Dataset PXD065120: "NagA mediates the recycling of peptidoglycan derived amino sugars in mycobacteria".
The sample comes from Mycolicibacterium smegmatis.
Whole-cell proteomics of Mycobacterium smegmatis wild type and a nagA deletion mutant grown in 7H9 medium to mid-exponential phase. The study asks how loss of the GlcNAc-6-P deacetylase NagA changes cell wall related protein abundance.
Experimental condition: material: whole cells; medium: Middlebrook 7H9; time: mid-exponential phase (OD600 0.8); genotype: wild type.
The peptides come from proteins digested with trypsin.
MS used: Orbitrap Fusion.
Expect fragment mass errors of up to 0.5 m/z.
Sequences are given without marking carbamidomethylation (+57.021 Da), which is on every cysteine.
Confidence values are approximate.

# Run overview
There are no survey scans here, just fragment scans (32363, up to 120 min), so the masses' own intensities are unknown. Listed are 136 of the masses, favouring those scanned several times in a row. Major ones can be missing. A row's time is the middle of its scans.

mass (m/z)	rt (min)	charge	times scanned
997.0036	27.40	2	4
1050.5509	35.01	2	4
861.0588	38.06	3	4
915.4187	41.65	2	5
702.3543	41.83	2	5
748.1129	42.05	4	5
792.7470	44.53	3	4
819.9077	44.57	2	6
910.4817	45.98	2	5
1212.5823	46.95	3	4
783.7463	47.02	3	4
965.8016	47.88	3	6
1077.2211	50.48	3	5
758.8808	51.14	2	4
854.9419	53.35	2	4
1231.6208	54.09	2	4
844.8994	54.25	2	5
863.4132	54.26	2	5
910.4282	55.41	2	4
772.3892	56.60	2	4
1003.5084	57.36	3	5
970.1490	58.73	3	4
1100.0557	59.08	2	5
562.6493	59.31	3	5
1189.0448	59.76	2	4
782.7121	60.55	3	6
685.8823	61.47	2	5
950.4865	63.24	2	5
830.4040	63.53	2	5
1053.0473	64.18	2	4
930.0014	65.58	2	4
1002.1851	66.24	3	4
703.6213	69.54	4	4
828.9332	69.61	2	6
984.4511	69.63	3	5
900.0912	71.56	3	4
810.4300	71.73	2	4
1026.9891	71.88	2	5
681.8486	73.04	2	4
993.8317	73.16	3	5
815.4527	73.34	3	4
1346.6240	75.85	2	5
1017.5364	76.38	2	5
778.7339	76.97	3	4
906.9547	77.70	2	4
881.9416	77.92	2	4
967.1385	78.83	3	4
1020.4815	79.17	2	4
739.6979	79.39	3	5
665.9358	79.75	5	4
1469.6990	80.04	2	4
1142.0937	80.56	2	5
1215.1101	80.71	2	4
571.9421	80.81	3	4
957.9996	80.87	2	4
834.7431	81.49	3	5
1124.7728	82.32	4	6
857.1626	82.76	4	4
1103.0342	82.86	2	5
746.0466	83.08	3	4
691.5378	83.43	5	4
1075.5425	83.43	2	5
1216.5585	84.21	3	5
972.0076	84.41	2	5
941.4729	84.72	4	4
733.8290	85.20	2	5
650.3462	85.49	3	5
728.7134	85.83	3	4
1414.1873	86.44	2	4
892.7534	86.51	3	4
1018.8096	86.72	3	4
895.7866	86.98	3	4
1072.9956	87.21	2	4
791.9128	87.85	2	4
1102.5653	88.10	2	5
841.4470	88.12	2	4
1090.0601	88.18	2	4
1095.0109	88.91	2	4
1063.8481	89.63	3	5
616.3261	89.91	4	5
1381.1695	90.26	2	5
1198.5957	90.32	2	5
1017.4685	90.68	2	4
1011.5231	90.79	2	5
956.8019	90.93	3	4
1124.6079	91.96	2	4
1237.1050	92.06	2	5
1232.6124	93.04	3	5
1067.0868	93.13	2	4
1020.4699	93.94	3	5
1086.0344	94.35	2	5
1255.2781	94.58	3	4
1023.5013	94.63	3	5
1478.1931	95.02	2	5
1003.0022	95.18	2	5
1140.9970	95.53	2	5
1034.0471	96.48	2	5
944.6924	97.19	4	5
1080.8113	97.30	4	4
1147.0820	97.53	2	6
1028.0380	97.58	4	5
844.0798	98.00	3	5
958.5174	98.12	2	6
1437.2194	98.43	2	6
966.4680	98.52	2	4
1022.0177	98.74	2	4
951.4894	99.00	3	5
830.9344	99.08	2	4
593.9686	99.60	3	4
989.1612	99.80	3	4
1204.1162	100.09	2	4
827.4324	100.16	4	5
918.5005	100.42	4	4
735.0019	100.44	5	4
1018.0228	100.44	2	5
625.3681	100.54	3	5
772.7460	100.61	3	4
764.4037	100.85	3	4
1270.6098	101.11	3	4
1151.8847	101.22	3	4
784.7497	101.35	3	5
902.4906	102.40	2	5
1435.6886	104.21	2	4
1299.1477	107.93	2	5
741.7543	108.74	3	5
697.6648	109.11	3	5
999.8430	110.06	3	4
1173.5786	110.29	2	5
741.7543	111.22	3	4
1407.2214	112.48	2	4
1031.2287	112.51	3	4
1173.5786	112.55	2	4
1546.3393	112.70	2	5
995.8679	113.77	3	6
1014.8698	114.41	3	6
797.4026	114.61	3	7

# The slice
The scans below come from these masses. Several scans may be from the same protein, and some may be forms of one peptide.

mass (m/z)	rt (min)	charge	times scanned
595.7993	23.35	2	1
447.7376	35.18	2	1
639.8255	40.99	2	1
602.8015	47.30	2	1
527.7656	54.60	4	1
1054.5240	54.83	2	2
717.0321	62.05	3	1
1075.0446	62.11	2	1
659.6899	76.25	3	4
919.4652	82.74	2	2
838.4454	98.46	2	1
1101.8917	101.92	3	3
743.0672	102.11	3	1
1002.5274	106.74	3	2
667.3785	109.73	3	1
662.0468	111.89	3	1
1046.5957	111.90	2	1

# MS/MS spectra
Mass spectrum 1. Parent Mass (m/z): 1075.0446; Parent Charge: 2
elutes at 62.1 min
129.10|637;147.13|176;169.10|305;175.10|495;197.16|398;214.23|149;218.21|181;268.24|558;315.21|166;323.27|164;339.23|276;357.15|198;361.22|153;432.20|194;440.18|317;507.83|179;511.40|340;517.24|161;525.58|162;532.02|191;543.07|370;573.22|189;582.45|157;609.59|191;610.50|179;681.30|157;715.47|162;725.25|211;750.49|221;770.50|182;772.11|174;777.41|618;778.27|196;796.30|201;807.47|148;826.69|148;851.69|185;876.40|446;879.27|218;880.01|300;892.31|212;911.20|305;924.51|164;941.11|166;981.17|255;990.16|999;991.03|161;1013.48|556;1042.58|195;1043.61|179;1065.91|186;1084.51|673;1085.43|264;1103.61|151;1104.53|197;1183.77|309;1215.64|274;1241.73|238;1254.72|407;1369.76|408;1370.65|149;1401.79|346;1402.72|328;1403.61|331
Assigned peaks: 175.10 y1, 777.41 y7, 876.40 y8, 1013.48 y9, 1084.51 y10, 1183.77 y11, 1254.72 y12, 1369.76 y13, 770.50 y15(2+), 892.31 y18(2+), 990.16 y20(2+), 268.24 b3, 681.30 b8, 339.23 a4, 582.45 a7, 778.27 y7 13C, 1085.43 y10 13C, 1370.65 y13 13C
Top candidate: AVPVAGDAVDAVAHVSCGQVAR, probability 99%
Protein: Acyl-AMP synthetase (MSMEI_3384, I7G1Y7)

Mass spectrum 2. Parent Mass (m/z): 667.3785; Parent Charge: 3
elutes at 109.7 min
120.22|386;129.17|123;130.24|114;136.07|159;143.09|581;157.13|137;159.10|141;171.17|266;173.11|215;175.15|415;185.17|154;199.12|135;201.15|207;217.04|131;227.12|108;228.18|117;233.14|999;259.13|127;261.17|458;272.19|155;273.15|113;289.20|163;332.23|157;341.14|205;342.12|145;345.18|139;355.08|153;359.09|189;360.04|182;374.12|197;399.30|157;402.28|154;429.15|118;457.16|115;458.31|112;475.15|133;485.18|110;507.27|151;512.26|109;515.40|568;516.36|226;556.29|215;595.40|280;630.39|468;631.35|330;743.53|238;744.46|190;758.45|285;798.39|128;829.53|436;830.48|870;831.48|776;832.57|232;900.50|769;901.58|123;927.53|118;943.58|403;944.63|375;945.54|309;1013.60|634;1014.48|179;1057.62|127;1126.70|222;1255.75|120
Assigned peaks: 175.15 y1, 289.20 y2, 402.28 y3, 515.40 y4, 630.39 y5, 830.48 y7, 943.58 y8, 171.17 b2, 228.18 b3, 556.29 b6, 1057.62 b10, 157.13 y1-H2O, 272.19 y2-NH3, 927.53 b9-NH3, 143.09 a2, 743.53 y6 or b14(2+), 516.36 y4 13C
Top candidate: AVGTNLLQM[Oxidation]ILSIDLLNR, probability 99%
Protein: Acyl-AMP synthetase (MSMEI_3384, I7G1Y7)

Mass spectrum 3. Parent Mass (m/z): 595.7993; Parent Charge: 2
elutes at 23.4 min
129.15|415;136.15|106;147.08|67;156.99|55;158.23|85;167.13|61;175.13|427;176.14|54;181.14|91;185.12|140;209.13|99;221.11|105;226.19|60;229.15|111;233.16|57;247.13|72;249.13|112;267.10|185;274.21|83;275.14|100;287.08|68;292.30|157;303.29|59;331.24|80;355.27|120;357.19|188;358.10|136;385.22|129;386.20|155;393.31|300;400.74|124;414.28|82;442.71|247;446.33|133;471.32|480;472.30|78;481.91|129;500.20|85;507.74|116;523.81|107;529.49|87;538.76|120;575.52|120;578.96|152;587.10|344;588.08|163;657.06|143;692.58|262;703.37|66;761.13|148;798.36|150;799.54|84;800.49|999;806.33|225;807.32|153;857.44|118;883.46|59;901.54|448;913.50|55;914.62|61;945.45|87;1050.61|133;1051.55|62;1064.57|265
Assigned peaks: 175.13 y1, 393.31 y3, 355.27 y7(2+), 806.33 y8, 481.91 y9(2+), 229.15 b2, 385.22 b3, 798.36 b8, 945.45 b9, 156.99 y1-H2O, 357.19 a3, 587.10 precursor-H2O(2+), 799.54 b8 13C
Top candidate: VERPGSGDFAR, probability 99%
Protein: L-carnitine dehydratase/bile acid-inducible protein F (MSMEG_1992, A0QTW8)

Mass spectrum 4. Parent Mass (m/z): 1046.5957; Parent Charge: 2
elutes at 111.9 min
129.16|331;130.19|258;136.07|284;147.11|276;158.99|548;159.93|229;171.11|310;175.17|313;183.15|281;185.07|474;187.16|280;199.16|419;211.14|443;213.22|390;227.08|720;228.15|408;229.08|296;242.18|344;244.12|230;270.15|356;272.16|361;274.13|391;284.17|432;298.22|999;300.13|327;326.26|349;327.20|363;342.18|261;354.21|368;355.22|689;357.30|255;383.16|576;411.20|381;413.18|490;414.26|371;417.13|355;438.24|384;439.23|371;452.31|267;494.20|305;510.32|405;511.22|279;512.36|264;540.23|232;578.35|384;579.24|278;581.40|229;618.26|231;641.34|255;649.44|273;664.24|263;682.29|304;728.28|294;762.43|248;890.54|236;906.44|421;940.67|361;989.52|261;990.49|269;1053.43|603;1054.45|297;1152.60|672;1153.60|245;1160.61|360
Assigned peaks: 147.11 y1, 171.11 b2, 270.15 b3, 383.16 b4, 129.16 y1-H2O, 762.43 y14-H2O(2+), 242.18 a3 or y2-H2O, 136.07 Y immonium
Top candidate: VAVLAPQGLDYVIGFFAAIK, probability 60% / anything else, probability 40%
Protein: Acyl-AMP synthetase (MSMEI_3384, I7G1Y7), if the peptide is right

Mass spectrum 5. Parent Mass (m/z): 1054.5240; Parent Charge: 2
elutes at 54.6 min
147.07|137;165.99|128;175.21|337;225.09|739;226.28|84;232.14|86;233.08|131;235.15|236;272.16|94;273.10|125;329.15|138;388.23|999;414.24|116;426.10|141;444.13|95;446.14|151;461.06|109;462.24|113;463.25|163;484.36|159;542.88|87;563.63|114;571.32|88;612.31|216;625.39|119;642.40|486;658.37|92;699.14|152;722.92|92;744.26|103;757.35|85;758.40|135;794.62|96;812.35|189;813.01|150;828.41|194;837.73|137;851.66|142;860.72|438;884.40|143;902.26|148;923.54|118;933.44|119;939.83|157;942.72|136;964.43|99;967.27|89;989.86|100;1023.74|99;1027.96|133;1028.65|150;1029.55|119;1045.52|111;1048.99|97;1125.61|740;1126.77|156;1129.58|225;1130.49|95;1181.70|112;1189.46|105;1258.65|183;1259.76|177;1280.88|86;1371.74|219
Assigned peaks: 175.21 y1, 484.36 y4, 571.32 y5, 642.40 y6, 757.35 y7, 828.41 y8, 1028.65 y10, 1129.58 y11, 1258.65 y12, 1371.74 y13, 860.72 y16(2+), 942.72 y17(2+), 225.09 b2, 388.23 b3, 625.39 y6-NH3, 1045.52 precursor-H2O(2+), 1029.55 y10 13C, 1130.49 y11 13C, 1259.76 y12 13C
Top candidate: SHYPHDIETTVADASPLVR, probability 99%
Protein: Acyl-AMP synthetase (MSMEI_3384, I7G1Y7)

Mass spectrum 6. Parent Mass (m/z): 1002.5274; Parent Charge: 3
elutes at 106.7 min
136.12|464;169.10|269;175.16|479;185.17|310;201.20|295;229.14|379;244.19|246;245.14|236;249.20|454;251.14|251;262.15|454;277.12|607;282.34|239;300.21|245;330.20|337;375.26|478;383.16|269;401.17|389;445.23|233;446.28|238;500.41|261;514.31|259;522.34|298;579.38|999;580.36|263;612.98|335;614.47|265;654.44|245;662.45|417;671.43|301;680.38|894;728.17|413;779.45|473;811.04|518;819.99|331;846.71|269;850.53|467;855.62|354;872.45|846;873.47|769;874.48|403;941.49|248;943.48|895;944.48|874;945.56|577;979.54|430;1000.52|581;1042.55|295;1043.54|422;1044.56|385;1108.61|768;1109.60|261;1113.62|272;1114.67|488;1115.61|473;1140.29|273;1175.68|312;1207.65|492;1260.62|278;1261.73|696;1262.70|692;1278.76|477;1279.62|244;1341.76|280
Assigned peaks: 262.15 y2, 375.26 y3, 522.34 y4, 579.38 y5, 680.38 y6, 779.45 y7, 850.53 y8, 979.54 y9, 1108.61 y10, 1207.65 y11, 1278.76 y12, 229.14 b2, 330.20 b3, 401.17 b4, 514.31 b5, 943.48 b9, 1341.76 b13, 671.43 b13(2+), 728.17 b14(2+), 244.19 y2-H2O, 1260.62 y12-H2O, 383.16 b4-H2O, 1113.62 a11, 201.20 a2 or b4(2+), 580.36 y5 13C, 1109.60 y10 13C, 1279.62 y12 13C
Top candidate: LDTALSDARPTTVLTTAAVEEAVTGFLDK, probability 99%
Protein: Acyl-AMP synthetase (MSMEI_3384, I7G1Y7)

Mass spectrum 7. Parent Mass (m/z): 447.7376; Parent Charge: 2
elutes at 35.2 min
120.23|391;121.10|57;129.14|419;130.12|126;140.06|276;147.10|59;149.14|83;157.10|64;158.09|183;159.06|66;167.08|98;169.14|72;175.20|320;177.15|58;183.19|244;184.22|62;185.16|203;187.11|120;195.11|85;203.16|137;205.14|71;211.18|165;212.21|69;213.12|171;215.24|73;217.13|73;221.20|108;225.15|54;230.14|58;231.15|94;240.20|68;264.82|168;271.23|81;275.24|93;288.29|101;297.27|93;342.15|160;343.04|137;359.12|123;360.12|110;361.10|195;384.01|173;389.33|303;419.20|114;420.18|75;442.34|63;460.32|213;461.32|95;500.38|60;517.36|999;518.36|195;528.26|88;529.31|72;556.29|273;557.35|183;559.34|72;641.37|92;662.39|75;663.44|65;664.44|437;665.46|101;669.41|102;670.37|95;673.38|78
Assigned peaks: 175.20 y1, 288.29 y2, 389.33 y3, 460.32 y4, 517.36 y5, 664.44 y6, 231.15 b2, 157.10 y1-H2O, 271.23 y2-NH3, 442.34 y4-H2O, 500.38 y5-NH3, 213.12 b2-H2O, 203.16 a2, 120.23 F immonium, 518.36 y5 13C, 665.46 y6 13C
Top candidate: ETFGATLR, probability 99%
Protein: Acyl-AMP synthetase (MSMEI_3384, I7G1Y7)

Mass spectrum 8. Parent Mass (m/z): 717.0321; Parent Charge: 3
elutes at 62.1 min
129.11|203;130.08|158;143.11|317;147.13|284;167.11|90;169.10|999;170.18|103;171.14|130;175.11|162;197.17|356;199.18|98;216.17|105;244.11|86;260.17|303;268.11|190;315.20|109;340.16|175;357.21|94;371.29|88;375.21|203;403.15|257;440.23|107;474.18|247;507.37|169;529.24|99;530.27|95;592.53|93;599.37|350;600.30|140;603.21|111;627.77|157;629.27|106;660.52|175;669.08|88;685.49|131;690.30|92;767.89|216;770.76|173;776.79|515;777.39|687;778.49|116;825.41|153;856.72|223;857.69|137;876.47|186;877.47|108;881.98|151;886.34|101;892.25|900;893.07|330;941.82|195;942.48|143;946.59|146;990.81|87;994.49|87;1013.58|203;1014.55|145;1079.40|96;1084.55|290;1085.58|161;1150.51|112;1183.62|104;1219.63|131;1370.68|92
The same neutral mass as scan 1, at another charge and at about the same time. The peaks in common include that scan's b3, y1, y7, y8, y9, y10, y11 and y18(2+).
Assigned peaks: 175.11 y1, 690.30 y6, 777.39 y7, 876.47 y8, 1013.58 y9, 507.37 y9(2+), 1084.55 y10, 1183.62 y11, 592.53 y11(2+), 627.77 y12(2+), 685.49 y13(2+), 856.72 y17(2+), 892.25 y18(2+), 941.82 y19(2+), 660.52 y20(3+), 171.14 b2, 268.11 b3, 143.11 a2, 778.49 y7 13C, 1014.55 y9 13C, 1085.58 y10 13C
Top candidate: AVPVAGDAVDAVAHVSCGQVAR, probability 99%
Protein: Acyl-AMP synthetase (MSMEI_3384, I7G1Y7)

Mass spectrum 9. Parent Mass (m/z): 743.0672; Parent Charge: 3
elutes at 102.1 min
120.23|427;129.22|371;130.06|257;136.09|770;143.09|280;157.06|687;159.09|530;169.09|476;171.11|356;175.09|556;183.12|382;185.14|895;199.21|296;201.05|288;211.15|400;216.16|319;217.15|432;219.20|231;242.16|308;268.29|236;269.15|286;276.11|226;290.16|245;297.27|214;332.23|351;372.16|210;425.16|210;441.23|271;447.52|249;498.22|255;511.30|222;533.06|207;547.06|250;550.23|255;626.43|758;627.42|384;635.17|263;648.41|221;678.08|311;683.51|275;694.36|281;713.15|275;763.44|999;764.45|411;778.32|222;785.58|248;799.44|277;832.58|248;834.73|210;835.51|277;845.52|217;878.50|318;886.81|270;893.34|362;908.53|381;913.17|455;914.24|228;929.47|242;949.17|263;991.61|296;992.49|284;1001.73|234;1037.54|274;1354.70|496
Assigned peaks: 175.09 y1, 159.09 y3(2+), 626.43 y6, 763.44 y7, 878.50 y8, 991.61 y9, 1354.70 y12, 678.08 y12(2+), 778.32 y14(2+), 913.17 y17(2+), 185.14 b2, 332.23 b3, 511.30 y5-H2O, 845.52 a9, 157.06 a2 or y1-H2O, 120.23 F immonium, 627.42 y6 13C, 764.45 y7 13C
Top candidate: IAFAGVNTVSEFLDHPVLAAR, probability 99%
Protein: L-carnitine dehydratase/bile acid-inducible protein F (MSMEG_1992, A0QTW8)

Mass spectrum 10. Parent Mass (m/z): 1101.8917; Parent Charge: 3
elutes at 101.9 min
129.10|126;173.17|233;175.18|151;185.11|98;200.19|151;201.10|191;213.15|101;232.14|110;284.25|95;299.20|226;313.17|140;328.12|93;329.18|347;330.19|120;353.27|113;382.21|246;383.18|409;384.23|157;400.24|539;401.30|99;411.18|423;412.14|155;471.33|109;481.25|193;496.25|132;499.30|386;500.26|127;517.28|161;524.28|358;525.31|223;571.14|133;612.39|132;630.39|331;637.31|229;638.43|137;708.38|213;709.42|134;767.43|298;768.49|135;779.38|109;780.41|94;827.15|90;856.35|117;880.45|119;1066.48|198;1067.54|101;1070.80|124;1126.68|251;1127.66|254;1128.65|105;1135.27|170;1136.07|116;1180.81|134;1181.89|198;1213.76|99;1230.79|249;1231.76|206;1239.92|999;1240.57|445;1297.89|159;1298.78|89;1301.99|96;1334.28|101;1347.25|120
Assigned peaks: 175.18 y1, 232.14 y2, 630.39 y6, 767.43 y7, 880.45 y8, 1066.48 y9, 1239.92 y24(2+), 201.10 b2, 329.18 b3, 400.24 b4, 499.30 b5, 612.39 b6, 1230.79 y24-H2O(2+), 382.21 b4-H2O, 383.18 b4-NH3, 481.25 b5-H2O, 471.33 a5, 173.17 a2 or y3(2+), 401.30 b4 13C, 500.26 b5 13C, 768.49 y7 13C, 1067.54 y9 13C
Top candidate: SLQAVIVDPGTGEELGDGTVGEIWLHGNNIGR, probability 90%
Protein: Acyl-AMP synthetase (MSMEI_3384, I7G1Y7)

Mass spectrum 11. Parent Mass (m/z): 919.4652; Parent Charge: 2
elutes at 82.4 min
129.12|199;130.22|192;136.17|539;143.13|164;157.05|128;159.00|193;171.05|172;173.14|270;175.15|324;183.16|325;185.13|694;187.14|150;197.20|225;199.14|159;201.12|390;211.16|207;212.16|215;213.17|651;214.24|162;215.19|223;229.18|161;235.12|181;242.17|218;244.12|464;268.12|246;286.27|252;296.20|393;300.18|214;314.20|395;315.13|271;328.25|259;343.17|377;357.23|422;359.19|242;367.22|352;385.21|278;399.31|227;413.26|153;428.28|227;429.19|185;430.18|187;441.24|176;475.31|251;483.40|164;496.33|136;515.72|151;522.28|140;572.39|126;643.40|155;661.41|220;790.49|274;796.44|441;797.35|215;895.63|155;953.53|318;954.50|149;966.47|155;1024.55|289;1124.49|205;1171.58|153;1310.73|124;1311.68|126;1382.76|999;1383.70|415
Assigned peaks: 175.15 y1, 475.31 y4, 661.41 y5, 790.49 y6, 953.53 y7, 1024.55 y8, 1171.58 y9, 1382.76 y11, 213.17 b2, 314.20 b3, 385.21 b4, 296.20 b3-H2O, 367.22 b4-H2O, 796.44 b8-H2O, 185.13 a2, 286.27 a3, 428.28 a5, 357.23 y3-NH3 or a4, 643.40 y5-H2O or y10(2+), 136.17 Y immonium, 159.00 W immonium, 797.35 b8-H2O 13C, 954.50 y7 13C, 1383.70 y11 13C
Top candidate: VITAAPNFAYEWTAQR, probability 99%
Protein: Acyl-AMP synthetase (MSMEI_3384, I7G1Y7)

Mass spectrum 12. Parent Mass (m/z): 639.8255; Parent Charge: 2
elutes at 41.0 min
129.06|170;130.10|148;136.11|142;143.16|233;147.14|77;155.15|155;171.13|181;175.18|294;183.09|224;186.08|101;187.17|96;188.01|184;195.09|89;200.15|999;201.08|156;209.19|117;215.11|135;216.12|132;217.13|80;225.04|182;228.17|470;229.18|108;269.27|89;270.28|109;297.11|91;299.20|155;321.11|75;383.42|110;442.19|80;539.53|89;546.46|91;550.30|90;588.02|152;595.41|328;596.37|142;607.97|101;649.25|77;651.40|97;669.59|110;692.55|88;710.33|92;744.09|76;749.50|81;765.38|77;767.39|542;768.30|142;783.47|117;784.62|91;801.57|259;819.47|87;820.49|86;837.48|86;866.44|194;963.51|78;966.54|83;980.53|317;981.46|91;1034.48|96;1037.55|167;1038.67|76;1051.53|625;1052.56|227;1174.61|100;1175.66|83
Assigned peaks: 175.18 y1, 595.41 y5, 710.33 y6, 767.39 y7, 866.44 y8, 980.53 y9, 1051.53 y10, 228.17 b2, 299.20 b3, 321.11 y2-NH3, 963.51 y9-NH3, 1034.48 y10-NH3, 200.15 a2, 136.11 Y immonium, 596.37 y5 13C, 768.30 y7 13C, 981.46 y9 13C, 1052.56 y10 13C
Top candidate: NIANVGDSVAYR, probability 99%
Protein: Acyl-AMP synthetase (MSMEI_3384, I7G1Y7)

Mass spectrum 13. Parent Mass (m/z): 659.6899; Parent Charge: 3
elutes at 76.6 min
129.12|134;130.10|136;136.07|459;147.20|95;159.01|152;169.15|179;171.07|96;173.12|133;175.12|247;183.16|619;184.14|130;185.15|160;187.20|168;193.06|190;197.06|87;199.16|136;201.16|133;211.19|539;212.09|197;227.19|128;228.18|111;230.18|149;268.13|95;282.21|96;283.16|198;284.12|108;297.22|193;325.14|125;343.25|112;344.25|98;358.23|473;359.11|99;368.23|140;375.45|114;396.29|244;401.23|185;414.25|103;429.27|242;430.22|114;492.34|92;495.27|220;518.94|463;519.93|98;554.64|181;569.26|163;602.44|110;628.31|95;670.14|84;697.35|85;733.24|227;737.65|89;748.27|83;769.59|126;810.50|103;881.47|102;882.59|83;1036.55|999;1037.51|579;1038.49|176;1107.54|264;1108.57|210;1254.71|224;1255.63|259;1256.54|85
Assigned peaks: 175.12 y1, 569.26 y5, 697.35 y6, 810.50 y7, 1036.55 y9, 518.94 y9(2+), 1107.54 y10, 1254.71 y11, 628.31 y11(2+), 129.12 b2, 230.18 b3, 343.25 b4, 414.25 b5, 358.23 y3-NH3, 396.29 b5-H2O, 495.27 b6-H2O or y4-NH3, 733.24 y13(2+) or b15(2+), 359.11 y3-NH3 13C, 1037.51 y9 13C, 1108.57 y10 13C
Top candidate: AGTIAVPLFAPELQGHAER, probability 99%
Protein: Acyl-AMP synthetase (MSMEI_3384, I7G1Y7)

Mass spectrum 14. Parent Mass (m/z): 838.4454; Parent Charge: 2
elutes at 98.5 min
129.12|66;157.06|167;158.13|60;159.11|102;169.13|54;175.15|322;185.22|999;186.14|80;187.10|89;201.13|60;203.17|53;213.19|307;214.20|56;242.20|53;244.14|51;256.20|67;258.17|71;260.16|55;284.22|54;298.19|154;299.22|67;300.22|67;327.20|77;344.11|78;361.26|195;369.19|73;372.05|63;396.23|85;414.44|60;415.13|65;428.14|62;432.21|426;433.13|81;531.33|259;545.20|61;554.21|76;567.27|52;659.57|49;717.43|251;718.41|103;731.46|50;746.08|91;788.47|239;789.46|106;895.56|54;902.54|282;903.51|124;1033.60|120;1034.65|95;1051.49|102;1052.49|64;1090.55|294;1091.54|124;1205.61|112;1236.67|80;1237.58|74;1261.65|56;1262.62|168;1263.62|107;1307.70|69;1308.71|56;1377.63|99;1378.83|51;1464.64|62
Assigned peaks: 175.15 y1, 895.56 y7, 1051.49 y9, 1236.67 y12, 1307.70 y13, 185.22 b2, 298.19 b3, 369.19 b4, 554.21 b7, 1033.60 y9-H2O, 1205.61 b14-H2O, 157.06 a2 or y1-H2O, 1034.65 y9-H2O 13C, 1052.49 y9 13C, 1237.58 y12 13C, 1308.71 y13 13C
Top candidate: AILAAGGAGVDDVLMFR, probability 99%
Protein: Endoribonuclease L-PSP, putative (MSMEG_3782, A0QYT8)

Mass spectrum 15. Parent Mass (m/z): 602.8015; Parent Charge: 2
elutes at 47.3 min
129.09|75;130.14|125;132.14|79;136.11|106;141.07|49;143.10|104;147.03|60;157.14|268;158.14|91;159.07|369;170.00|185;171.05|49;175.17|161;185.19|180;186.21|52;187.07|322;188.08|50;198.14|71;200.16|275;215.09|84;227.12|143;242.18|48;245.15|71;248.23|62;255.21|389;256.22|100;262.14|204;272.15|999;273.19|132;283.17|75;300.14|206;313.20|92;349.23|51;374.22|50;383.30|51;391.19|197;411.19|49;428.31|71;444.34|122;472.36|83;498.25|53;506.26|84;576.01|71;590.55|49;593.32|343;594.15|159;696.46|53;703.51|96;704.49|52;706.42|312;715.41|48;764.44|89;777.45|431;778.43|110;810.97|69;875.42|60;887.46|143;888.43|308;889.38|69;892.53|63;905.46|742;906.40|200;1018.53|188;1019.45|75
Assigned peaks: 175.17 y1, 262.14 y2, 391.19 y3, 506.26 y4, 593.32 y5, 706.42 y6, 777.45 y7, 905.46 y8, 1018.53 y9, 300.14 b2, 428.31 b3, 157.14 y1-H2O, 245.15 y2-NH3, 374.22 y3-NH3, 887.46 y8-H2O, 888.43 y8-NH3, 444.34 y8-H2O(2+), 283.17 b2-NH3, 411.19 b3-NH3, 272.15 a2, 594.15 y5 13C, 778.43 y7 13C, 889.38 y8-NH3 13C, 906.40 y8 13C, 1019.45 y9 13C
Top candidate: WIQALSDESR, probability 99%
Protein: Acyl-AMP synthetase (MSMEI_3384, I7G1Y7)

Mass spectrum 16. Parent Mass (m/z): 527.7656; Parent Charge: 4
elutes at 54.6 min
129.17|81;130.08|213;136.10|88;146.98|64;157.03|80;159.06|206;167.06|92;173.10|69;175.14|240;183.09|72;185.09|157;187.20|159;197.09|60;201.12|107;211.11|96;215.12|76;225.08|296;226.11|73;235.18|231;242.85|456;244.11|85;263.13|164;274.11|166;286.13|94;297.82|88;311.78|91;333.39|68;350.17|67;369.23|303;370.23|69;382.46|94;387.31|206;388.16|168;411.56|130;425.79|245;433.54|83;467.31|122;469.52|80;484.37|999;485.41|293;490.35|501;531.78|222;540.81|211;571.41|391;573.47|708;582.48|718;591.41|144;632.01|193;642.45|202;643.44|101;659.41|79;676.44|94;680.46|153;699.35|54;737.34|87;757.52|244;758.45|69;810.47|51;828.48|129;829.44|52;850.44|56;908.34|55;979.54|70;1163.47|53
The same neutral mass as scan 5, at another charge and at about the same time. Shared peaks include that scan's b2, y1, y4, y5, y6, y7 and y8.
Assigned peaks: 175.14 y1, 274.11 y2, 387.31 y3, 484.37 y4, 242.85 y4(2+), 571.41 y5, 642.45 y6, 757.52 y7, 828.48 y8, 225.08 b2, 311.78 b5(2+), 737.34 b6, 850.44 b7, 425.79 b7(2+), 979.54 b8, 490.35 b8(2+), 540.81 b9(2+), 591.41 b10(2+), 676.44 b12(2+), 810.47 y8-H2O, 531.78 b9-H2O(2+), 1163.47 b10-H2O, 582.48 b10-H2O(2+), 632.01 b11-H2O(2+), 197.09 a2, 369.23 b6(2+) or y3-H2O, 467.31 y4-NH3 or b4-H2O, 136.10 Y immonium, 485.41 y4 13C, 643.44 y6 13C, 758.45 y7 13C, 829.44 y8 13C
Top candidate: SHYPHDIETTVADASPLVR, probability 99%
Protein: Acyl-AMP synthetase (MSMEI_3384, I7G1Y7)

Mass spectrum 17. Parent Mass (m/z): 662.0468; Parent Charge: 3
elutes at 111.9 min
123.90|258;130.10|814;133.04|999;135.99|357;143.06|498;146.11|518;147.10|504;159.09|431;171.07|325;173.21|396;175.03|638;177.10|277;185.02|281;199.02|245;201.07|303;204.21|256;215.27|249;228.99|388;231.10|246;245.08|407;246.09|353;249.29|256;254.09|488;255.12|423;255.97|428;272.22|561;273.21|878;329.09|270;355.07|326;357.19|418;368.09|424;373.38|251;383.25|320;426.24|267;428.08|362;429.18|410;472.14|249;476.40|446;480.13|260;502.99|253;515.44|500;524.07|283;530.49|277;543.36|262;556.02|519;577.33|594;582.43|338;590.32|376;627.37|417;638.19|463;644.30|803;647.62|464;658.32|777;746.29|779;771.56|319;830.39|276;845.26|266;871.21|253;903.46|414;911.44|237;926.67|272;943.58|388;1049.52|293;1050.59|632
Compared with scan 2, the neutral mass is about 16.00 Da lighter. Recurring here: that scan's b2, y1, y4, y7 and y8.
Assigned peaks: 175.03 y1, 515.44 y4, 830.39 y7, 943.58 y8, 472.14 y8(2+), 658.32 y11(2+), 771.56 y13(2+), 171.07 b2, 329.09 b4, 426.24 b5-NH3, 911.44 b9-NH3, 143.06 a2
Top candidate: AVGTNLLQMILSIDLLNR, probability 99%
Protein: Acyl-AMP synthetase (MSMEI_3384, I7G1Y7)

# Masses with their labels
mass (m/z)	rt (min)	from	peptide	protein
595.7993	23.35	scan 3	VERPGSGDFAR	L-carnitine dehydratase/bile acid-inducible protein F (A0QTW8)
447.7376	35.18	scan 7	ETFGATLR	Acyl-AMP synthetase (I7G1Y7)
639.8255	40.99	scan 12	NIANVGDSVAYR	Acyl-AMP synthetase (I7G1Y7)
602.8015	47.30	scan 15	WIQALSDESR	Acyl-AMP synthetase (I7G1Y7)
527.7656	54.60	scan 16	SHYPHDIETTVADASPLVR	Acyl-AMP synthetase (I7G1Y7)
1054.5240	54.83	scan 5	SHYPHDIETTVADASPLVR	Acyl-AMP synthetase (I7G1Y7)
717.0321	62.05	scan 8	AVPVAGDAVDAVAHVSCGQVAR	Acyl-AMP synthetase (I7G1Y7)
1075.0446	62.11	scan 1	AVPVAGDAVDAVAHVSCGQVAR	Acyl-AMP synthetase (I7G1Y7)
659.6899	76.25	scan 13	AGTIAVPLFAPELQGHAER	Acyl-AMP synthetase (I7G1Y7)
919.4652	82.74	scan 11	VITAAPNFAYEWTAQR	Acyl-AMP synthetase (I7G1Y7)
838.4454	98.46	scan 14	AILAAGGAGVDDVLMFR	Endoribonuclease L-PSP, putative (A0QYT8)
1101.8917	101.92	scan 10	SLQAVIVDPGTGEELGDGTVGEIWLHGNNIGR	Acyl-AMP synthetase (I7G1Y7)
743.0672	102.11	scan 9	IAFAGVNTVSEFLDHPVLAAR	L-carnitine dehydratase/bile acid-inducible protein F (A0QTW8)
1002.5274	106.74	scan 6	LDTALSDARPTTVLTTAAVEEAVTGFLDK	Acyl-AMP synthetase (I7G1Y7)
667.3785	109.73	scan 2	AVGTNLLQM[Oxidation]ILSIDLLNR	Acyl-AMP synthetase (I7G1Y7)
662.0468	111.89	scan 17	AVGTNLLQMILSIDLLNR	Acyl-AMP synthetase (I7G1Y7)
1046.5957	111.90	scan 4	VAVLAPQGLDYVIGFFAAIK (uncertain)	Acyl-AMP synthetase (I7G1Y7), if the peptide is right

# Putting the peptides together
- Scans 1, 2, 5, 6, 7, 8, 10, 11, 12, 13, 15, 16 and 17: 10 peptides of Acyl-AMP synthetase (MSMEI_3384, I7G1Y7). These scans cover residues 43-54, 114-161, 215-232, 276-285, 289-304, 386-439, 450-457 and 505-523 of its 619 residues. Scan 4 may belong here too.
- Scans 3 and 9: 2 peptides of L-carnitine dehydratase/bile acid-inducible protein F (MSMEG_1992, A0QTW8). These scans cover residues 43-53 and 318-338 of its 388 residues.